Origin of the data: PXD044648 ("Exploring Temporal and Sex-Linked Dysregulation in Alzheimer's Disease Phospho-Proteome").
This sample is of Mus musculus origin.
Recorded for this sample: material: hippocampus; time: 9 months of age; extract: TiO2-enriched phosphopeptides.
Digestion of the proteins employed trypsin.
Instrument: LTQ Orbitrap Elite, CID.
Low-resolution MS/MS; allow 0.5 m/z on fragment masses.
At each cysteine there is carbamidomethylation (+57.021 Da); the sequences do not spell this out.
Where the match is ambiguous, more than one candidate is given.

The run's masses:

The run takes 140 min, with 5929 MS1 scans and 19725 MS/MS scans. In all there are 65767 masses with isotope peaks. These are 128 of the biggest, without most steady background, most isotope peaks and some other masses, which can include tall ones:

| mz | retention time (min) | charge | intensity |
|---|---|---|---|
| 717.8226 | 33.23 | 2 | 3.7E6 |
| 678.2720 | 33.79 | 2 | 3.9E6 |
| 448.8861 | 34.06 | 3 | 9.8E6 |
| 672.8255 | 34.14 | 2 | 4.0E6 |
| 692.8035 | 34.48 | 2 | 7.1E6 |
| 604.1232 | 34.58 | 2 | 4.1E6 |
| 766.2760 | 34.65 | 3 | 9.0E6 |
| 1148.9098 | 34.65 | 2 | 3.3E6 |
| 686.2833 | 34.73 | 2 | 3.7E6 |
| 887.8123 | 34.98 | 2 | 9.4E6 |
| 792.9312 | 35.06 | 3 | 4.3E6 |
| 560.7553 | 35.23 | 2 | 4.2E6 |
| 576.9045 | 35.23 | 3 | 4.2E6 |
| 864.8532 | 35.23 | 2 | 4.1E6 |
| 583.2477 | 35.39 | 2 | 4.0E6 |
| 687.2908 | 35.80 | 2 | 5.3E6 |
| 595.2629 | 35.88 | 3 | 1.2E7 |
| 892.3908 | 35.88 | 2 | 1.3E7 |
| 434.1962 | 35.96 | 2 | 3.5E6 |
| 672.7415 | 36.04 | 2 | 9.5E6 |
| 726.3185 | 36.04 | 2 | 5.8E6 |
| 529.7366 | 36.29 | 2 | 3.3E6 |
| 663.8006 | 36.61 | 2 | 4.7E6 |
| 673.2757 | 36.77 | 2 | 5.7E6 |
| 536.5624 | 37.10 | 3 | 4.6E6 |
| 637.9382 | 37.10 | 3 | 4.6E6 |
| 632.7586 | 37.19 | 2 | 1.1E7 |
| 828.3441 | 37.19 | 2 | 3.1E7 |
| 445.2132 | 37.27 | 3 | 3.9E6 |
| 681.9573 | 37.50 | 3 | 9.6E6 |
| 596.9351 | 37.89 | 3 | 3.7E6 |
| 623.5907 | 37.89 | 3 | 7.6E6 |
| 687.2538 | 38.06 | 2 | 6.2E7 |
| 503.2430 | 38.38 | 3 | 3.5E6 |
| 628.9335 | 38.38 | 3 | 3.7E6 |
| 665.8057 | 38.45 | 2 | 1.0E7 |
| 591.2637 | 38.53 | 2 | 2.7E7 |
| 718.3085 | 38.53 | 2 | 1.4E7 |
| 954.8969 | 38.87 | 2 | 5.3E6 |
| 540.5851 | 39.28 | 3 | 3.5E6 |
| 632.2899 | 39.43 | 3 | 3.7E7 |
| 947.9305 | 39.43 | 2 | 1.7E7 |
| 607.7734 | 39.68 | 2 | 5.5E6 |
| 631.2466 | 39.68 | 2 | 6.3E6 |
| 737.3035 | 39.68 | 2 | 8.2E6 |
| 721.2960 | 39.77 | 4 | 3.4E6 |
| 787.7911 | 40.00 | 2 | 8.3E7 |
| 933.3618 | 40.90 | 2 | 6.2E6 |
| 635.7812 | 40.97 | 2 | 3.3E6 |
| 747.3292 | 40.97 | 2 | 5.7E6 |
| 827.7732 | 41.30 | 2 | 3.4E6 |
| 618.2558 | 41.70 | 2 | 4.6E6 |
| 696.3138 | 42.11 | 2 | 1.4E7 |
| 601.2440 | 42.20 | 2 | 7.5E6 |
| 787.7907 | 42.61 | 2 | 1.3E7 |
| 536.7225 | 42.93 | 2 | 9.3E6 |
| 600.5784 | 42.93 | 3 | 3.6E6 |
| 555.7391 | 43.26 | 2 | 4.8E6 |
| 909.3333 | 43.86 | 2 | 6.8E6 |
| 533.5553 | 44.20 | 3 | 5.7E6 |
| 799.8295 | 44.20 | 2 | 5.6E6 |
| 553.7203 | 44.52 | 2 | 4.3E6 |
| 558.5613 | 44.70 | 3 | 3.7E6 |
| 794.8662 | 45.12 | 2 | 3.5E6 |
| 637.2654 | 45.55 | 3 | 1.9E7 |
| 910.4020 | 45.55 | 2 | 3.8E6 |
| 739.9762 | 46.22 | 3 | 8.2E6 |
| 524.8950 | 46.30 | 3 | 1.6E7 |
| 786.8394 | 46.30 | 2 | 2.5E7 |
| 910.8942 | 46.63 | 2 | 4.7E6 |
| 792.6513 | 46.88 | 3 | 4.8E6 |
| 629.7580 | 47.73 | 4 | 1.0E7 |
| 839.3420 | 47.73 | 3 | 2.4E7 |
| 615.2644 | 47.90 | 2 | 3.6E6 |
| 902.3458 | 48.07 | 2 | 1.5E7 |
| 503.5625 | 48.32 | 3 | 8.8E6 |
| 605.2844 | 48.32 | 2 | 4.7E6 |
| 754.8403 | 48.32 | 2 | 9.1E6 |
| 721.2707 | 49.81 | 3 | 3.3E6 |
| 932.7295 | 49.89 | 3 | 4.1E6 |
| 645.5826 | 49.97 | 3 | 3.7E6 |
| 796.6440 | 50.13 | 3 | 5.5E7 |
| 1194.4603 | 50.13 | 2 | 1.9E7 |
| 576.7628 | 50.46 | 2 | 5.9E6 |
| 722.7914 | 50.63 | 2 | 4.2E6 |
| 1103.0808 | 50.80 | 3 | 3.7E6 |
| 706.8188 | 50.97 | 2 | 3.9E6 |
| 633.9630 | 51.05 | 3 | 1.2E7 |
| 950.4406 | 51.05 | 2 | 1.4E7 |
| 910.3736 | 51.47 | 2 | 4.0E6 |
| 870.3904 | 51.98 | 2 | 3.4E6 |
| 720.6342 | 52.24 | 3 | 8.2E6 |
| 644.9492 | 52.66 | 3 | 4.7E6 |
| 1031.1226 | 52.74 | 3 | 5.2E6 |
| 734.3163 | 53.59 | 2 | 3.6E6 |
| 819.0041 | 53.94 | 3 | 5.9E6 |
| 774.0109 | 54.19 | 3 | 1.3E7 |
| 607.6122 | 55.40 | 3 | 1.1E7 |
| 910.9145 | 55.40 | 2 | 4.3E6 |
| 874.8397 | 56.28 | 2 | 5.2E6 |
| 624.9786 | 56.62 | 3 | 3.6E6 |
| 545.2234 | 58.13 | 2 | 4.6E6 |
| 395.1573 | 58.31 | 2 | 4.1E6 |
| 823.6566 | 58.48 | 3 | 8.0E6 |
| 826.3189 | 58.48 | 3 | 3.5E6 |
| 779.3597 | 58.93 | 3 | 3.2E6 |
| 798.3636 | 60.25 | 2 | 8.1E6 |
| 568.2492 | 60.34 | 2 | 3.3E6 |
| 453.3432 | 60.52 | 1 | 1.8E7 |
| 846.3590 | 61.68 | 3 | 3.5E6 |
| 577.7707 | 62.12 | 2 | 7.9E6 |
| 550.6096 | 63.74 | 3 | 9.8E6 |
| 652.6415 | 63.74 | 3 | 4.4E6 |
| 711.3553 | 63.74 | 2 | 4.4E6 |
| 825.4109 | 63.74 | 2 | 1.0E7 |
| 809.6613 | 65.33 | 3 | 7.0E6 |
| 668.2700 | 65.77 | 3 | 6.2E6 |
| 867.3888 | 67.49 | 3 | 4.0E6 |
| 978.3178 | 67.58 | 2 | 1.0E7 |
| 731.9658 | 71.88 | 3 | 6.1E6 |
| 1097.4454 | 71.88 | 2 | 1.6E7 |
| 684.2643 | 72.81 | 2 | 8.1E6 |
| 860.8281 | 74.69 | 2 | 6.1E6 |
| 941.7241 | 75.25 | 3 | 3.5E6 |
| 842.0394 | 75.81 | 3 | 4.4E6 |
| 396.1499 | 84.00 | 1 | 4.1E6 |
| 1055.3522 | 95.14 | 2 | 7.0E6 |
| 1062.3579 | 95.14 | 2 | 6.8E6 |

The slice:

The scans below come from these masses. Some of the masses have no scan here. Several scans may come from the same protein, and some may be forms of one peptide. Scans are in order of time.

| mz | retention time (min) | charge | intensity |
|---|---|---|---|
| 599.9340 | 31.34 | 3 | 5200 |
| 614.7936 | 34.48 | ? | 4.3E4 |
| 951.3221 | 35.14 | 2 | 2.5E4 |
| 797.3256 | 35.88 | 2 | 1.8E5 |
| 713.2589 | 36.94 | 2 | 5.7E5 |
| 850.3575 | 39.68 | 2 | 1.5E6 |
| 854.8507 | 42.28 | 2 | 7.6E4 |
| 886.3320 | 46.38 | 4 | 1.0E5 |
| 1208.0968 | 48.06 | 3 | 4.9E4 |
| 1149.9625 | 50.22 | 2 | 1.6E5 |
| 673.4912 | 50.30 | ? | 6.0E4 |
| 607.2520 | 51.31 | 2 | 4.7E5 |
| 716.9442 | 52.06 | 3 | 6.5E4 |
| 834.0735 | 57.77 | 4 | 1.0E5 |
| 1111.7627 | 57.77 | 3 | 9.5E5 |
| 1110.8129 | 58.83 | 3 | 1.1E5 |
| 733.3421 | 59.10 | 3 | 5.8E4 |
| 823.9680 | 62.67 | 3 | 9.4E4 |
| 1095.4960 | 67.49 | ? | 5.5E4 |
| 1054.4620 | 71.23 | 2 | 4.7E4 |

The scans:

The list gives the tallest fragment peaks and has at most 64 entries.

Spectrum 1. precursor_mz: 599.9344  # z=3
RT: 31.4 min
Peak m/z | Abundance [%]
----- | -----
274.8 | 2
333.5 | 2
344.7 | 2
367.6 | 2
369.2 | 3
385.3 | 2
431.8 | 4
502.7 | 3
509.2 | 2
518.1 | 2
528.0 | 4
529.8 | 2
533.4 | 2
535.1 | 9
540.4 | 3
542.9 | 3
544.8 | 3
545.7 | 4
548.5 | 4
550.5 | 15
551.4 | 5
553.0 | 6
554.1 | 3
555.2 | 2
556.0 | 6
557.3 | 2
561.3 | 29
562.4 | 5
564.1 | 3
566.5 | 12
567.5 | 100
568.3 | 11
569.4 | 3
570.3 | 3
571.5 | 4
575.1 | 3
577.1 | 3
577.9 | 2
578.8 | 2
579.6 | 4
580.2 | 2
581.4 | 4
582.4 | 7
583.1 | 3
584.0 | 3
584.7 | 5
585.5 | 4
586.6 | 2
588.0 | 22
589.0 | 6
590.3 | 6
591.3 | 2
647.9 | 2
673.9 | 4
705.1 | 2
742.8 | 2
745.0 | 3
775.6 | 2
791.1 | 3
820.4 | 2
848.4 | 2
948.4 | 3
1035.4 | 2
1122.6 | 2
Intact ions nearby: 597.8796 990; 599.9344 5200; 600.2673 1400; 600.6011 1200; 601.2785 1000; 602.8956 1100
Peptide: GRAS[Phospho]SHSSQSQGGGSVTK
Assignment confidence: 60%
Other candidates: GRASS[Phospho]HSSQSQGGGSVTK, probability 20%
Fragment annotation under the best match: precursor-H3PO4(3+) 567.5 | y10 948.4 | y12 1122.6 | y9 820.4 | b10(2+) 533.4 | y11 1035.4

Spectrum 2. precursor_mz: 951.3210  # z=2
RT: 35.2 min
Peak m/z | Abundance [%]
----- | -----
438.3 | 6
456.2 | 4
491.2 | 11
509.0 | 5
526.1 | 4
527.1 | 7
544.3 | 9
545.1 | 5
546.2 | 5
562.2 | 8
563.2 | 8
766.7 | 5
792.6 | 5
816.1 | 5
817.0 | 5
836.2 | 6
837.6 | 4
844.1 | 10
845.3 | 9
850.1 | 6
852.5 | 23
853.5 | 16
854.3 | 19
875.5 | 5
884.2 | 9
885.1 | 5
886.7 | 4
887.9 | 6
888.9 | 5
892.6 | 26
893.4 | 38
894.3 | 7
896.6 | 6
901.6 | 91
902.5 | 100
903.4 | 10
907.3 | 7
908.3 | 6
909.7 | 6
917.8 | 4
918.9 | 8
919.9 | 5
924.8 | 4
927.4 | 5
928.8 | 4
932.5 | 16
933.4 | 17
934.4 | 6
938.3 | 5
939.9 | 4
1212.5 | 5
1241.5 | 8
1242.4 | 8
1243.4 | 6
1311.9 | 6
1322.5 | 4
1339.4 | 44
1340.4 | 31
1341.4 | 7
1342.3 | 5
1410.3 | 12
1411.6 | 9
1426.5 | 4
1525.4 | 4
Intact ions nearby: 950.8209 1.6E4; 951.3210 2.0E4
Peptide: SNSSDAPGEES[Phospho]SS[Phospho]ETEK selected as M+1
Assignment confidence: 40%
Other candidates: SNSSDAPGEES[Phospho]S[Phospho]SETEK selected as M+1, probability 20%; SNSSDAPGEES[Phospho]SSET[Phospho]EK selected as M+1, probability 15%; SNSSDAPGEESS[Phospho]S[Phospho]ETEK selected as M+1, probability 10%
Fragment annotation under the best match: precursor-H3PO4(2+) 901.6 | y11 1339.4 | y11+i 1340.4 | y12 1410.3 | b5 491.2 | b6-H2O or y9-H3PO4(2+) 544.3 | y11-H3PO4 1241.5 | b6 562.2 | y16(2+) 907.3 | y7 927.4 | y11-NH3 1322.5 | b14-H3PO4 1426.5 | y13 1525.4

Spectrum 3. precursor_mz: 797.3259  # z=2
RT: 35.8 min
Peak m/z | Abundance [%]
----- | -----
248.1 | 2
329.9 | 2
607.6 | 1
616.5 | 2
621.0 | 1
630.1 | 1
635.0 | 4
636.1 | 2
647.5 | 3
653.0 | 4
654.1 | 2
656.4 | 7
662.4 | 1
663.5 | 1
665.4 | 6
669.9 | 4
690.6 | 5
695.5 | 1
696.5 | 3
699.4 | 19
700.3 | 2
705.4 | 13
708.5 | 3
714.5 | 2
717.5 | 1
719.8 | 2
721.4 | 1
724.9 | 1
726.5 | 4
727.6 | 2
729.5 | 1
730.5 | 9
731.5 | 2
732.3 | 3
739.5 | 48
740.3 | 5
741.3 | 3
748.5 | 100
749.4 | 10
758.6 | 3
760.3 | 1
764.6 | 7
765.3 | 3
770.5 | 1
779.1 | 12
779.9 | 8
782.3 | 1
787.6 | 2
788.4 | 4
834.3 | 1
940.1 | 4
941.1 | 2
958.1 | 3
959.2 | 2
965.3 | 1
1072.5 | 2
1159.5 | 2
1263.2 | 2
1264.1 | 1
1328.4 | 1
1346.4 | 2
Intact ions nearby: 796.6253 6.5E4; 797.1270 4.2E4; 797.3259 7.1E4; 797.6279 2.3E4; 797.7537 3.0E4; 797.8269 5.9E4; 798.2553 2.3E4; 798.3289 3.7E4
Peptide: SPAVS[Phospho]PSKTS[Phospho]EDTK
Assignment confidence: 45%
Other candidates: SPAVS[Phospho]PSKT[Phospho]SEDTK, probability 25%; S[Phospho]PAVSPSKTS[Phospho]EDTK, probability 10%; S[Phospho]PAVSPSKT[Phospho]SEDTK, probability 5%
Fragment annotation under the best match: precursor-H3PO4(2+) 748.5 | y12(2+) 705.4 | y12-H3PO4(2+) 656.4 | precursor-H2O(2+) 788.4 | y11(2+) 669.9

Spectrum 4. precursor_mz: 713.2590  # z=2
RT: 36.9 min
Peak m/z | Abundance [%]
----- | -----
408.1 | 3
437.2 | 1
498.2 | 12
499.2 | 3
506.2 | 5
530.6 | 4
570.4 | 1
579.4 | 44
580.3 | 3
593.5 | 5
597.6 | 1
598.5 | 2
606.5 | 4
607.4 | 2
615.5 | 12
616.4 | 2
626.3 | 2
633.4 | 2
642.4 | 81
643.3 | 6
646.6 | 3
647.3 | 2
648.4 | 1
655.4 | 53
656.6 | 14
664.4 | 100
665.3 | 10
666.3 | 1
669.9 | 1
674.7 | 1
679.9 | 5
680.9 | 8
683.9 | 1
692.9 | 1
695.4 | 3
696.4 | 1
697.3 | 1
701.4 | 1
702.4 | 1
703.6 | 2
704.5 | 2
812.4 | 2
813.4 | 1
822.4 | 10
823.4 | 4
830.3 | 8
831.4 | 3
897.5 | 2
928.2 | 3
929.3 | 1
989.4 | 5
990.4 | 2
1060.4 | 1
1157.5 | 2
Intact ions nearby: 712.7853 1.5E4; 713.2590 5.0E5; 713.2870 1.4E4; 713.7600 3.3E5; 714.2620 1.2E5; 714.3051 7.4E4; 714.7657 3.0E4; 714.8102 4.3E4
Peptide: ST[Phospho]PAS[Phospho]PVQS[Phospho]PSK
Assignment confidence: 50%
Other candidates: S[Phospho]TPAS[Phospho]PVQS[Phospho]PSK, probability 30%; ST[Phospho]PAS[Phospho]PVQSPS[Phospho]K, probability 10%; S[Phospho]TPAS[Phospho]PVQSPS[Phospho]K, probability 5%
Fragment annotation under the best match: precursor-H3PO4(2+) 664.4 | y10(2+) 579.4 | y4 498.2 | y7 822.4 | b8-H3PO4 830.3 | b5-H3PO4 506.2 | y8 989.4 | y7+i 823.4 | b8-H3PO4+i 831.4 | b8 928.2 | y4+i 499.2 | y10 1157.5 | y5 626.3 | y8+i 990.4 | b8+i 929.3

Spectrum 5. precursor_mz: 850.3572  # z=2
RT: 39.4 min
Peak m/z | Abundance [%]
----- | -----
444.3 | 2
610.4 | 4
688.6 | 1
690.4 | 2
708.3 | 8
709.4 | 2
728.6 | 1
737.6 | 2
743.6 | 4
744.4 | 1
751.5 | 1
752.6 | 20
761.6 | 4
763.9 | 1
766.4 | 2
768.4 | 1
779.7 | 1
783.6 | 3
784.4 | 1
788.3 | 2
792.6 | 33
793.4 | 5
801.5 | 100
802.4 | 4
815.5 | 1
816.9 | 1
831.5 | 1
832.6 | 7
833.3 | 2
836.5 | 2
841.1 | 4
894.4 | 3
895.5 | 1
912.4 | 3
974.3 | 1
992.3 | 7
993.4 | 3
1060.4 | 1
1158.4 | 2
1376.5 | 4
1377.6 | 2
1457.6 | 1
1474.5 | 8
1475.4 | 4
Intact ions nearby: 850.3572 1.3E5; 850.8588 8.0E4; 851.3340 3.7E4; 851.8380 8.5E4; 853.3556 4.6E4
Peptide: none found

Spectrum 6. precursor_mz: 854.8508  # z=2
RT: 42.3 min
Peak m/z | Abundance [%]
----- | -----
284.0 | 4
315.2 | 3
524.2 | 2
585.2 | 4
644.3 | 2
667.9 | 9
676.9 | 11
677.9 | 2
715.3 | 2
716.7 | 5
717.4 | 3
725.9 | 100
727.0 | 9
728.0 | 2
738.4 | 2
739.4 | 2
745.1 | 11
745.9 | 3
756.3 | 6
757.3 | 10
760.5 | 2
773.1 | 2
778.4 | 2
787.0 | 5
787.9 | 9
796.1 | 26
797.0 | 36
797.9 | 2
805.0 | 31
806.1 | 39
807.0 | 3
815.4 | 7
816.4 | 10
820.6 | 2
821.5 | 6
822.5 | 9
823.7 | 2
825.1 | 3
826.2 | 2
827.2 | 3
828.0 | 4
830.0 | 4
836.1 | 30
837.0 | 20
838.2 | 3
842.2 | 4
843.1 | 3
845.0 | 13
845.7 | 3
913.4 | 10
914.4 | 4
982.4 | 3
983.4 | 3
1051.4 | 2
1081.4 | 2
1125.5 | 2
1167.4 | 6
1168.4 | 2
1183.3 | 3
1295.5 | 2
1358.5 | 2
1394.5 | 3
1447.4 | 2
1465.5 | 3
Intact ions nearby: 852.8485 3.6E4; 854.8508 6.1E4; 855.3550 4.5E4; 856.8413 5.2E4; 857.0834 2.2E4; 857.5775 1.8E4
Peptide: EEPGESS[Phospho]PGDETVAPK
Assignment confidence: 70%
Other candidates: EEPGES[Phospho]SPGDETVAPK, probability 30%
Fragment annotation under the best match: y14(2+) 725.9 | precursor-H3PO4(2+) 806.1 | b7 796.1 | y14-H3PO4(2+) 676.9 | y8 816.4 | y9 913.4 | y11 1167.4 | y9+i 914.4 | y3 315.2 | b13 1394.5 | y10-H3PO4 982.4 | b14 1465.5 | b5-H2O 524.2 | y6 644.3 | y11+i 1168.4 | b12 1295.5 | b14-H2O 1447.4

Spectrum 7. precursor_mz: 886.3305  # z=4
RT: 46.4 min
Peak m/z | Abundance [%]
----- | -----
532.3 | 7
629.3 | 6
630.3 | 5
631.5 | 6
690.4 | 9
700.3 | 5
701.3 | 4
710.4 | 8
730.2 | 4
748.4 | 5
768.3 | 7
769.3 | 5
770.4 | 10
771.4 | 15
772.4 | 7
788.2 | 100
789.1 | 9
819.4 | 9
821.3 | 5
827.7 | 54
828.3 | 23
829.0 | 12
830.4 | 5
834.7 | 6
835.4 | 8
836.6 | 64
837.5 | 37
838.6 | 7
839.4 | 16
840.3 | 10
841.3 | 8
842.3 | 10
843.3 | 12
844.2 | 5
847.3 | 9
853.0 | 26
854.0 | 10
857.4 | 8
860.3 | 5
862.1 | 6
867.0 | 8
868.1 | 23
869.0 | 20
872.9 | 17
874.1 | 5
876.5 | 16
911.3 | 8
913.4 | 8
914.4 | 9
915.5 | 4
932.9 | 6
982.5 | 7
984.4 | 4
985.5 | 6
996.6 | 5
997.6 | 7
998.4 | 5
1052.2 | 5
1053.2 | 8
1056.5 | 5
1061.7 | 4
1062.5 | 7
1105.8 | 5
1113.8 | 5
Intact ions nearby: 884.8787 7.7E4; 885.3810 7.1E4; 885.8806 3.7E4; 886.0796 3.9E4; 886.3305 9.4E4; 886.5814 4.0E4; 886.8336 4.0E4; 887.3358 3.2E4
Peptide: EGGGDSSASSPTEEEQEQGEMSACS[Phospho]DEGTAQEGK selected as M+1
Assignment confidence: 45%
Other candidates: EGGGDSSASSPTEEEQEQGEMS[Phospho]ACSDEGTAQEGK selected as M+1, probability 20%; EGGGDSSASSPTEEEQEQGEMSACSDEGT[Phospho]AQEGK selected as M+1, probability 10%; EGGGDSSASS[Phospho]PTEEEQEQGEMSACSDEGTAQEGK selected as M+1, probability 5%
Fragment annotation under the best match: b17(2+) 839.4 | y7 690.4 | y8 819.4 | b11-H2O 914.4 | y13(2+) 710.4 | b10 835.4 | y5 532.3 | y17(2+) 932.9 | b9 748.4 | b11-H2O+i 915.5

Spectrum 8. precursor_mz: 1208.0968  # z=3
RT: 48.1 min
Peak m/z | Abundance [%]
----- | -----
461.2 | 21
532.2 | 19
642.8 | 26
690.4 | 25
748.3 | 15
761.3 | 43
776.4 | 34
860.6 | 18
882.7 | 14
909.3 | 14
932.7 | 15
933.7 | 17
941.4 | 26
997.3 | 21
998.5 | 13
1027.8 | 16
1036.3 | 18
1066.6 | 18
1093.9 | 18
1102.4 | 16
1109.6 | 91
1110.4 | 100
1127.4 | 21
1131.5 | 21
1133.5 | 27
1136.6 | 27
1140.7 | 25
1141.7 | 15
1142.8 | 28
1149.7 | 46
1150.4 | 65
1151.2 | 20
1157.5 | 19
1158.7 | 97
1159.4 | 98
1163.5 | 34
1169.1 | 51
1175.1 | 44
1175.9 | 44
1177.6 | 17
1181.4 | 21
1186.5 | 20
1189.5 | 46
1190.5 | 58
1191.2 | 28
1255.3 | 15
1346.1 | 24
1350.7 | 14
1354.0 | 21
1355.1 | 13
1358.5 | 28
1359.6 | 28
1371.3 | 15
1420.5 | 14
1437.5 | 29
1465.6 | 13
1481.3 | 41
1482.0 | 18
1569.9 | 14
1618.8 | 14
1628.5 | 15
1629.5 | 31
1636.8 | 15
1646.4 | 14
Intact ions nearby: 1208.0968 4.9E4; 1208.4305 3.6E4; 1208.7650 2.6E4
Peptide: EGGGDSSASS[Phospho]PTEEEQEQGEMS[Phospho]ACSDEGTAQEGK selected as M+1
Assignment confidence: 40%
Other candidates: EGGGDSSASS[Phospho]PTEEEQEQGEMSACS[Phospho]DEGTAQEGK selected as M+1, probability 30%
Fragment annotation under the best match: y21(2+) 1190.5 | precursor-H3PO4(3+) 1175.1 | y26(2+) 1481.3 | y25(2+) 1437.5 | b22-H3PO4(2+) 1136.6 | y7 690.4 | y24(2+) 1354.0 | y11 1181.4 | y18(2+) 997.3 | y4 461.2 | y5 532.2 | b20(2+) 1036.3 | b14 1371.3 | b16 1628.5 | y17(2+) 932.7 | y22(2+) 1255.3 | b9 748.3

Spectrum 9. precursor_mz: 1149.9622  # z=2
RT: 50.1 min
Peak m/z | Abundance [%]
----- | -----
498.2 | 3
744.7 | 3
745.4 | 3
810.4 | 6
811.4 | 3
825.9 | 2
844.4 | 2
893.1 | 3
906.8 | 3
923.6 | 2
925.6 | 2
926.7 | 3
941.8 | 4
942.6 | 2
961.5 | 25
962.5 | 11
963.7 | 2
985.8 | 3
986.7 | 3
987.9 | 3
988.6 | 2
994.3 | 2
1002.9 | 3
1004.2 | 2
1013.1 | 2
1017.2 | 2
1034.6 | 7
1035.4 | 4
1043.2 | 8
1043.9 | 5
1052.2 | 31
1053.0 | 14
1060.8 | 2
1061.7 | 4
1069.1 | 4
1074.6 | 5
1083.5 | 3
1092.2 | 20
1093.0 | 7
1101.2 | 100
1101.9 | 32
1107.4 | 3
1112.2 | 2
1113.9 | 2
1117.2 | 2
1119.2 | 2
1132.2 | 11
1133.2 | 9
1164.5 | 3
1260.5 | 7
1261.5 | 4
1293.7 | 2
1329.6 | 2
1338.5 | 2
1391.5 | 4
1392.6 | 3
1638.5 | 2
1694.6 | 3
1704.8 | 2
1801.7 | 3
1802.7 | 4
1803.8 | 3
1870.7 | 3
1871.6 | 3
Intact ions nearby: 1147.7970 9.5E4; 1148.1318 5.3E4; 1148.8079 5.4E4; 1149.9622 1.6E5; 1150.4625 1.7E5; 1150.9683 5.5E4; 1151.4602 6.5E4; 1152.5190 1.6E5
Peptide: TESVTSGPLS[Phospho]PEGS[Phospho]PSKS[Phospho]PSK
Assignment confidence: 65%
Other candidates: TESVTSGPLS[Phospho]PEGS[Phospho]PSKSPS[Phospho]K, probability 10%
Fragment annotation under the best match: precursor-H3PO4(2+) 1101.2 | y9 1034.6 | y11 1260.5 | y7 810.4 | b14-H3PO4 1391.5 | y11+i 1261.5 | b17+i 1802.7 | b18-H3PO4+i 1871.6 | b17 1801.7 | y7+i 811.4 | b18-H3PO4 1870.7 | y4 498.2 | b14-H3PO4+i 1392.6 | y15 1694.6 | a9 844.4 | y12-H3PO4 1329.6

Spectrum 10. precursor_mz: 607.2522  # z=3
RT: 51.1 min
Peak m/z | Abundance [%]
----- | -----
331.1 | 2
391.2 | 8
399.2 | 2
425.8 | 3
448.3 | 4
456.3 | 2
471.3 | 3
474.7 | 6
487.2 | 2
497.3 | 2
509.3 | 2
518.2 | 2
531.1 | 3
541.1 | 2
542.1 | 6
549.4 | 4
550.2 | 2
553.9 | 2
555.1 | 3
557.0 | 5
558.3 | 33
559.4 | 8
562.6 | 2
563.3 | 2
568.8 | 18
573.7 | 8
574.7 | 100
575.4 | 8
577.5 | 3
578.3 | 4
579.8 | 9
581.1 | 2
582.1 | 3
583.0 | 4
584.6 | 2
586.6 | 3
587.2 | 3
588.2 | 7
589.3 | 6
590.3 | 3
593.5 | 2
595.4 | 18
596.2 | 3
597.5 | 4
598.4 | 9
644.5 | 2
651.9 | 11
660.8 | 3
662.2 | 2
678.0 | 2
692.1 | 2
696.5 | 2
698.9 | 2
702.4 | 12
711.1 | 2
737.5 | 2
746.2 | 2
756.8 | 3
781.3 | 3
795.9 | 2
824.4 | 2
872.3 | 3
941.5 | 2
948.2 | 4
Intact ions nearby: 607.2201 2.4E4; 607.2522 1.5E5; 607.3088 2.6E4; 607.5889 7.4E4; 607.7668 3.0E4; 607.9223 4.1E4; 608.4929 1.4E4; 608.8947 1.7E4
Peptide: TESVTSGPLS[Phospho]PEGS[Phospho]PSK
Assignment confidence: 95%
Fragment annotation: precursor-H3PO4(3+) 574.7 | b11(2+) 568.8 | y13(2+) 702.4 | y12(2+) 651.9 | y10(2+) 579.8 | y7(2+) 391.2 | y8(2+) 474.7 | y8 948.2 | b6-H2O 587.2 | y7 781.3 | b10-H3PO4(2+) 471.3 | b9 872.3 | y5 555.1 | y8-H3PO4(2+) 425.8 | b4-H2O 399.2 | b10-H3PO4 941.5 | b5 518.2

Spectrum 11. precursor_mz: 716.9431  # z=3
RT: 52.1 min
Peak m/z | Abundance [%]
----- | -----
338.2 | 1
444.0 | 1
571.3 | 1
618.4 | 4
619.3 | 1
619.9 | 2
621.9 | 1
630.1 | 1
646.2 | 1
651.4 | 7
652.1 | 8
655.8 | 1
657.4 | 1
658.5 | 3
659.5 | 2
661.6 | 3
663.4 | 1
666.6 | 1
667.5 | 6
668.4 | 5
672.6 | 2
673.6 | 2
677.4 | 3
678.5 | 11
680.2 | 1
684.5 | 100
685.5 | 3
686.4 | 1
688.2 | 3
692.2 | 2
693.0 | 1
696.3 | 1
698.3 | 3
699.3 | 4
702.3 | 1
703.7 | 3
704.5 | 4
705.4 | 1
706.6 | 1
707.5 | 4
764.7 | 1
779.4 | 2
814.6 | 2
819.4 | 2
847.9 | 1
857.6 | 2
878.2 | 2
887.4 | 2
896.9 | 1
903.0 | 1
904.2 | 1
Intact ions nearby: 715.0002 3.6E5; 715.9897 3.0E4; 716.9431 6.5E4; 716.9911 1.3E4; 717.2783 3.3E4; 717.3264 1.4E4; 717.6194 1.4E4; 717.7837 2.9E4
Peptide: none found

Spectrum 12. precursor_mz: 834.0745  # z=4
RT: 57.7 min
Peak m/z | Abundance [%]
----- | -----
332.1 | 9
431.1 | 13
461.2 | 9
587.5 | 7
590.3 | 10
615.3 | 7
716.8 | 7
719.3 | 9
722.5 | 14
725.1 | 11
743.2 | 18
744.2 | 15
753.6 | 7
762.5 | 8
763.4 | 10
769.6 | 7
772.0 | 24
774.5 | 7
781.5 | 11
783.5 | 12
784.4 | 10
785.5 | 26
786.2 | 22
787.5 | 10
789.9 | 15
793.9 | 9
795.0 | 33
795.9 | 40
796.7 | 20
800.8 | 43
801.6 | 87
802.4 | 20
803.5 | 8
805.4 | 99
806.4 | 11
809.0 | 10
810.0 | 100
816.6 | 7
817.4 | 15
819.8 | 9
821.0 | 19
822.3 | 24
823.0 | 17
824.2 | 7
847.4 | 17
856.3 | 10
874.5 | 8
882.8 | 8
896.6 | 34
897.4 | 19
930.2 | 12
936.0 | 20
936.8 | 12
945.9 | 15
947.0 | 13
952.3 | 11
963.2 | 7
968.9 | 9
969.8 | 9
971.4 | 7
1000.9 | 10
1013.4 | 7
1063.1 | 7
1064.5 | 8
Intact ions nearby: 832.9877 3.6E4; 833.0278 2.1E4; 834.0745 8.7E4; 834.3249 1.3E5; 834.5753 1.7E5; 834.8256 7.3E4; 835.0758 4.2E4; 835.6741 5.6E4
Peptide: AEETPSQLDQDTQVQDMDEGS[Phospho]DDEEEGQK
Assignment confidence: 98%
Fragment annotation: precursor-H3PO4(4+) 810.0 | y15(2+) 896.6 | b14(2+) 772.0 | b7 743.2 | y15-H3PO4(2+) 847.4 | y16(2+) 945.9 | y7-NH3 817.4 | b4 431.1 | y14-H3PO4(2+) 783.5 | b8 856.3 | y5 590.3 | y3 332.1 | y6 719.3 | y4 461.2 | b9 971.4 | b6 615.3

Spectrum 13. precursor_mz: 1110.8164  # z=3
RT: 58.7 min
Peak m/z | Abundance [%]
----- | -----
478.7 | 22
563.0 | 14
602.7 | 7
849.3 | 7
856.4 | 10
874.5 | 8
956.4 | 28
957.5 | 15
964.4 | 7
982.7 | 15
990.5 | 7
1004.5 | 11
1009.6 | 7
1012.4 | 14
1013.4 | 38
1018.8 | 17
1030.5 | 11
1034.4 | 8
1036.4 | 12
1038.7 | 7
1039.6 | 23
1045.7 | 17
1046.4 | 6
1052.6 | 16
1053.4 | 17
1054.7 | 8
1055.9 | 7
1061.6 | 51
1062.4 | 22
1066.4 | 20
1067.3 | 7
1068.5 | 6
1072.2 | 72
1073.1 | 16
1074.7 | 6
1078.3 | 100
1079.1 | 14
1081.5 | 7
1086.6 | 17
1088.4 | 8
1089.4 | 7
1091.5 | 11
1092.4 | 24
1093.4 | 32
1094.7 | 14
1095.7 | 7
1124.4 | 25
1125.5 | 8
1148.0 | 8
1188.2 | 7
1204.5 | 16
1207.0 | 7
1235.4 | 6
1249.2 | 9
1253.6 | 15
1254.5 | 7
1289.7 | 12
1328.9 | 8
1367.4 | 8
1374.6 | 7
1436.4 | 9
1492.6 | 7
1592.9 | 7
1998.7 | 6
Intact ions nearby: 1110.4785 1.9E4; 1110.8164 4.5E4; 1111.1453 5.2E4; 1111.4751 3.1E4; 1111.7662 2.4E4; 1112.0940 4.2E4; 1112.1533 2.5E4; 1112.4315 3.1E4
Peptide: GEGES[Phospho]PPVN[Deamidated]GTDEAAGATGDAIEPAPPSQEAEAK
Assignment confidence: 35%
Other candidates: GEGES[Phospho]PPVNGTDEAAGATGDAIEPAPPSQEAEAK selected as M+1, probability 20%
Fragment annotation under the best match: precursor-H3PO4(3+) 1078.3 | y9 956.4 | y11 1124.4 | b22(2+) 1039.6 | y9(2+) 478.7 | b12-NH3 1204.5 | b21(2+) or y21-NH3(2+) 982.7 | y12 1253.6 | y9+i 957.5 | y11(2+) 563.0 | b22-H2O(2+) 1030.5 | y17(2+) 856.4 | b11-H2O 1088.4 | b28(2+) 1328.9 | y11+i 1125.5 | y12+i 1254.5 | b33(2+) 1592.9 | b22-H3PO4(2+) 990.5 | b11-H2O+i 1089.4 | y12-H2O 1235.4 | y22-H2O(2+) 1046.4

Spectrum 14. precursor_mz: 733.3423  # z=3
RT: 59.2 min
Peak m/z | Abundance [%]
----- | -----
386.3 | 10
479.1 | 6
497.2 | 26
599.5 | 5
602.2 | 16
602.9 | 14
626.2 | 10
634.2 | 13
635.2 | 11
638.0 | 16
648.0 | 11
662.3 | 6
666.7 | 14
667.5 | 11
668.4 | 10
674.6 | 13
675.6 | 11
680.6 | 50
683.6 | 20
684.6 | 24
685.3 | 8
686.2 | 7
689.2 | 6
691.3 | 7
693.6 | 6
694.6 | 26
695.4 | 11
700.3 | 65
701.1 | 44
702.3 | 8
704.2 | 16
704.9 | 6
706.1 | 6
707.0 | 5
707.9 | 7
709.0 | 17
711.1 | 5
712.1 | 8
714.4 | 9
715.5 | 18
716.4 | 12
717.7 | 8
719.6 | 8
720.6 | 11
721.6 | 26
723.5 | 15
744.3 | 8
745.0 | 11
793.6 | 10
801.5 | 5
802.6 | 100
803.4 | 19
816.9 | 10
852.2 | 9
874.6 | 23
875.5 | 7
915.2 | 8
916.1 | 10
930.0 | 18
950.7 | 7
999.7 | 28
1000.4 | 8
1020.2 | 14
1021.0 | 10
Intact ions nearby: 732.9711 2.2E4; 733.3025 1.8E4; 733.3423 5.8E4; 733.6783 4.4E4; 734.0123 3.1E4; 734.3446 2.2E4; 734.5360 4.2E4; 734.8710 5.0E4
Peptide: T[Phospho]VNTVESLAPGGADAPGPAEHK
Assignment confidence: 60%
Other candidates: TVNT[Phospho]VESLAPGGADAPGPAEHK, probability 30%
Fragment annotation under the best match: y17(2+) 802.6 | precursor-H3PO4(3+) 700.3 | y15(2+) 694.6 | b15-H3PO4(2+) 683.6 | y14(2+) 638.0 | y13(2+) or y19(3+) 602.2 | b14-H3PO4(2+) 648.0 | y18(2+) 852.2

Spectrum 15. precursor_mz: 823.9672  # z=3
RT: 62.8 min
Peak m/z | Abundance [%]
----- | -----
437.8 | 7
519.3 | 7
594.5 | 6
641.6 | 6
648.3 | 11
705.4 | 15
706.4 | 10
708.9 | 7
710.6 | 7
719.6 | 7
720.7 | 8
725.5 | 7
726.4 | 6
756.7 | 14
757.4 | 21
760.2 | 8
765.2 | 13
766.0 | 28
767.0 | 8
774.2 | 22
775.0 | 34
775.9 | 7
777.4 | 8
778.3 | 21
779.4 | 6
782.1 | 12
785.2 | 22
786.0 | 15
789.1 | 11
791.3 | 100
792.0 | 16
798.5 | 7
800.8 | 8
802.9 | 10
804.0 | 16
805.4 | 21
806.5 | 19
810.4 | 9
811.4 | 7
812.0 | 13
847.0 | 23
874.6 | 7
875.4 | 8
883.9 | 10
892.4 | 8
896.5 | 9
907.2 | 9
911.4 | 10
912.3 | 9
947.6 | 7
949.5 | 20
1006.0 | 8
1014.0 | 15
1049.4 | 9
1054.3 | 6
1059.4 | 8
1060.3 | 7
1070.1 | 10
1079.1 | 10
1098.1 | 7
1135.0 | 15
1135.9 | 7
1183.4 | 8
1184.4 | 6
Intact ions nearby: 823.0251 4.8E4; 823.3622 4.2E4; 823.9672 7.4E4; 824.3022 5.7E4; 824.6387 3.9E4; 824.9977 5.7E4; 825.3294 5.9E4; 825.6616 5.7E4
Peptide: FGESEEVEM[Oxidation]EVES[Phospho]DEEDQEK
Assignment confidence: 90%
Fragment annotation: precursor-H3PO4(3+) 791.3 | y13(2+) 847.0 | b7 778.3 | y12(2+) 782.1 | y5 648.3 | y14(2+) 896.5 | b8 907.2 | y6 777.4 | y7-NH3 875.4 | y8 1059.4 | y7 892.4 | b10 1183.4 | y4 519.3 | b18(2+) 1098.1 | y11(2+) 708.9 | b7+i 779.4 | b9 1054.3 | b10+i 1184.4

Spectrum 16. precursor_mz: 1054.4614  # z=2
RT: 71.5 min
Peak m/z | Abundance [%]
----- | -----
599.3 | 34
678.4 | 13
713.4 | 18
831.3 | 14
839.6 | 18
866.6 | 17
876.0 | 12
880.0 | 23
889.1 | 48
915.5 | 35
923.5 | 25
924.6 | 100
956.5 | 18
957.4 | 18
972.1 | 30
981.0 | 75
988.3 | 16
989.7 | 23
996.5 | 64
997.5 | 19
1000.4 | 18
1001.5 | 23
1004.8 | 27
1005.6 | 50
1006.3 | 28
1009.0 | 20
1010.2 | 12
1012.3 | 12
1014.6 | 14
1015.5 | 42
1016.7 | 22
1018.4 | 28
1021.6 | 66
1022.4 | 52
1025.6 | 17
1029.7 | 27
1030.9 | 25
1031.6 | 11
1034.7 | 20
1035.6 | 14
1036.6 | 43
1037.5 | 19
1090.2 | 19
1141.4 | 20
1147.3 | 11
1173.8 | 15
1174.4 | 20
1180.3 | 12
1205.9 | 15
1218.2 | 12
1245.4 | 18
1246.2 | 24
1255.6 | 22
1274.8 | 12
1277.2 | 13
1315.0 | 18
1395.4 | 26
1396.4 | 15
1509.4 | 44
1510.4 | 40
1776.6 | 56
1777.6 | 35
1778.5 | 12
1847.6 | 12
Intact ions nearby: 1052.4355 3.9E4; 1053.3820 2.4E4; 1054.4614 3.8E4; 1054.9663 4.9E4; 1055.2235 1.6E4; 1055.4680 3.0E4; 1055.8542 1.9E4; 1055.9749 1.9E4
Peptide: EAAGGNDSSGATS[Phospho]PINPAVALE
Assignment confidence: 90%
Fragment annotation: b19 1776.6 | precursor-H3PO4(2+) 1005.6 | b16 1509.4 | b16+i 1510.4 | b19+i 1777.6 | y6 599.3 | b12 1018.4 | b15 1395.4 | y9 923.5 | y11-NH3 1174.4 | y10 1090.2 | y7 713.4 | b12-H2O 1000.4 | b15+i 1396.4 | b20 1847.6

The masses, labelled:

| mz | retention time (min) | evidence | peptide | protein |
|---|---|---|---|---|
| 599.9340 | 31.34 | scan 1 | GRAS[Phospho]SHSSQSQGGGSVTK (uncertain) | Lmna, if the peptide is right |
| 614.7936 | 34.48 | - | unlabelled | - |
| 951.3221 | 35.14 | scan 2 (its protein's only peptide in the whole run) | SNSSDAPGEES[Phospho]SS[Phospho]ETEK selected as M+1 (site uncertain) | Ddx21 (rests on one peptide) |
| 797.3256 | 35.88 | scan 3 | SPAVS[Phospho]PSKTS[Phospho]EDTK (site uncertain) | Add2 |
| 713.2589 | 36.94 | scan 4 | ST[Phospho]PAS[Phospho]PVQS[Phospho]PSK (site uncertain) | Add2 |
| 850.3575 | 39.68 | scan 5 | unlabelled | - |
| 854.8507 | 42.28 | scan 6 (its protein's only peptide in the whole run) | EEPGESS[Phospho]PGDETVAPK (site uncertain) | Zhx1 (rests on one peptide) |
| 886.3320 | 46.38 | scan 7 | EGGGDSSASSPTEEEQEQGEMSACS[Phospho]DEGTAQEGK selected as M+1 (only a guess) | Marcksl1, if the peptide is right |
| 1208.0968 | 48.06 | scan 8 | EGGGDSSASS[Phospho]PTEEEQEQGEMS[Phospho]ACSDEGTAQEGK selected as M+1 (only a guess) | Marcksl1, if the peptide is right |
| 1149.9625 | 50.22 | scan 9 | TESVTSGPLS[Phospho]PEGS[Phospho]PSKS[Phospho]PSK (uncertain) | Add2, if the peptide is right |
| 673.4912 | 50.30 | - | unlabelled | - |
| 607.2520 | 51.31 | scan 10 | TESVTSGPLS[Phospho]PEGS[Phospho]PSK | Add2 |
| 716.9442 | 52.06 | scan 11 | unlabelled | - |
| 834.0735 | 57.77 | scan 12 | AEETPSQLDQDTQVQDMDEGS[Phospho]DDEEEGQK | Sf3a1 |
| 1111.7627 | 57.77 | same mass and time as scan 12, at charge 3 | AEETPSQLDQDTQVQDMDEGS[Phospho]DDEEEGQK | Sf3a1 |
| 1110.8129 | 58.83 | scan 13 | GEGES[Phospho]PPVN[Deamidated]GTDEAAGATGDAIEPAPPSQEAEAK (only a guess) | Marcksl1, if the peptide is right |
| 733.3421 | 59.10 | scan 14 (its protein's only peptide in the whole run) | T[Phospho]VNTVESLAPGGADAPGPAEHK (site uncertain) | Otud7a (rests on one peptide) |
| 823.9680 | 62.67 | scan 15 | FGESEEVEM[Oxidation]EVES[Phospho]DEEDQEK | Sf3a1 |
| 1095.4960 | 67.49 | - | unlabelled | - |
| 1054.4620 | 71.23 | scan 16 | EAAGGNDSSGATS[Phospho]PINPAVALE | L1cam |

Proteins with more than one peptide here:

- Scans 3, 4 and 10: 3 peptides of Beta-adducin (Add2, Q9QYB8). These scans cover residues 598-609, 614-627 and 683-699 of its 725 residues. Scan 9 may belong here too.
- Scans 12 and 15: 2 peptides of Splicing factor 3A subunit 1 (Sf3a1, Q8K4Z5). These scans cover residues 317-365 of its 791 residues.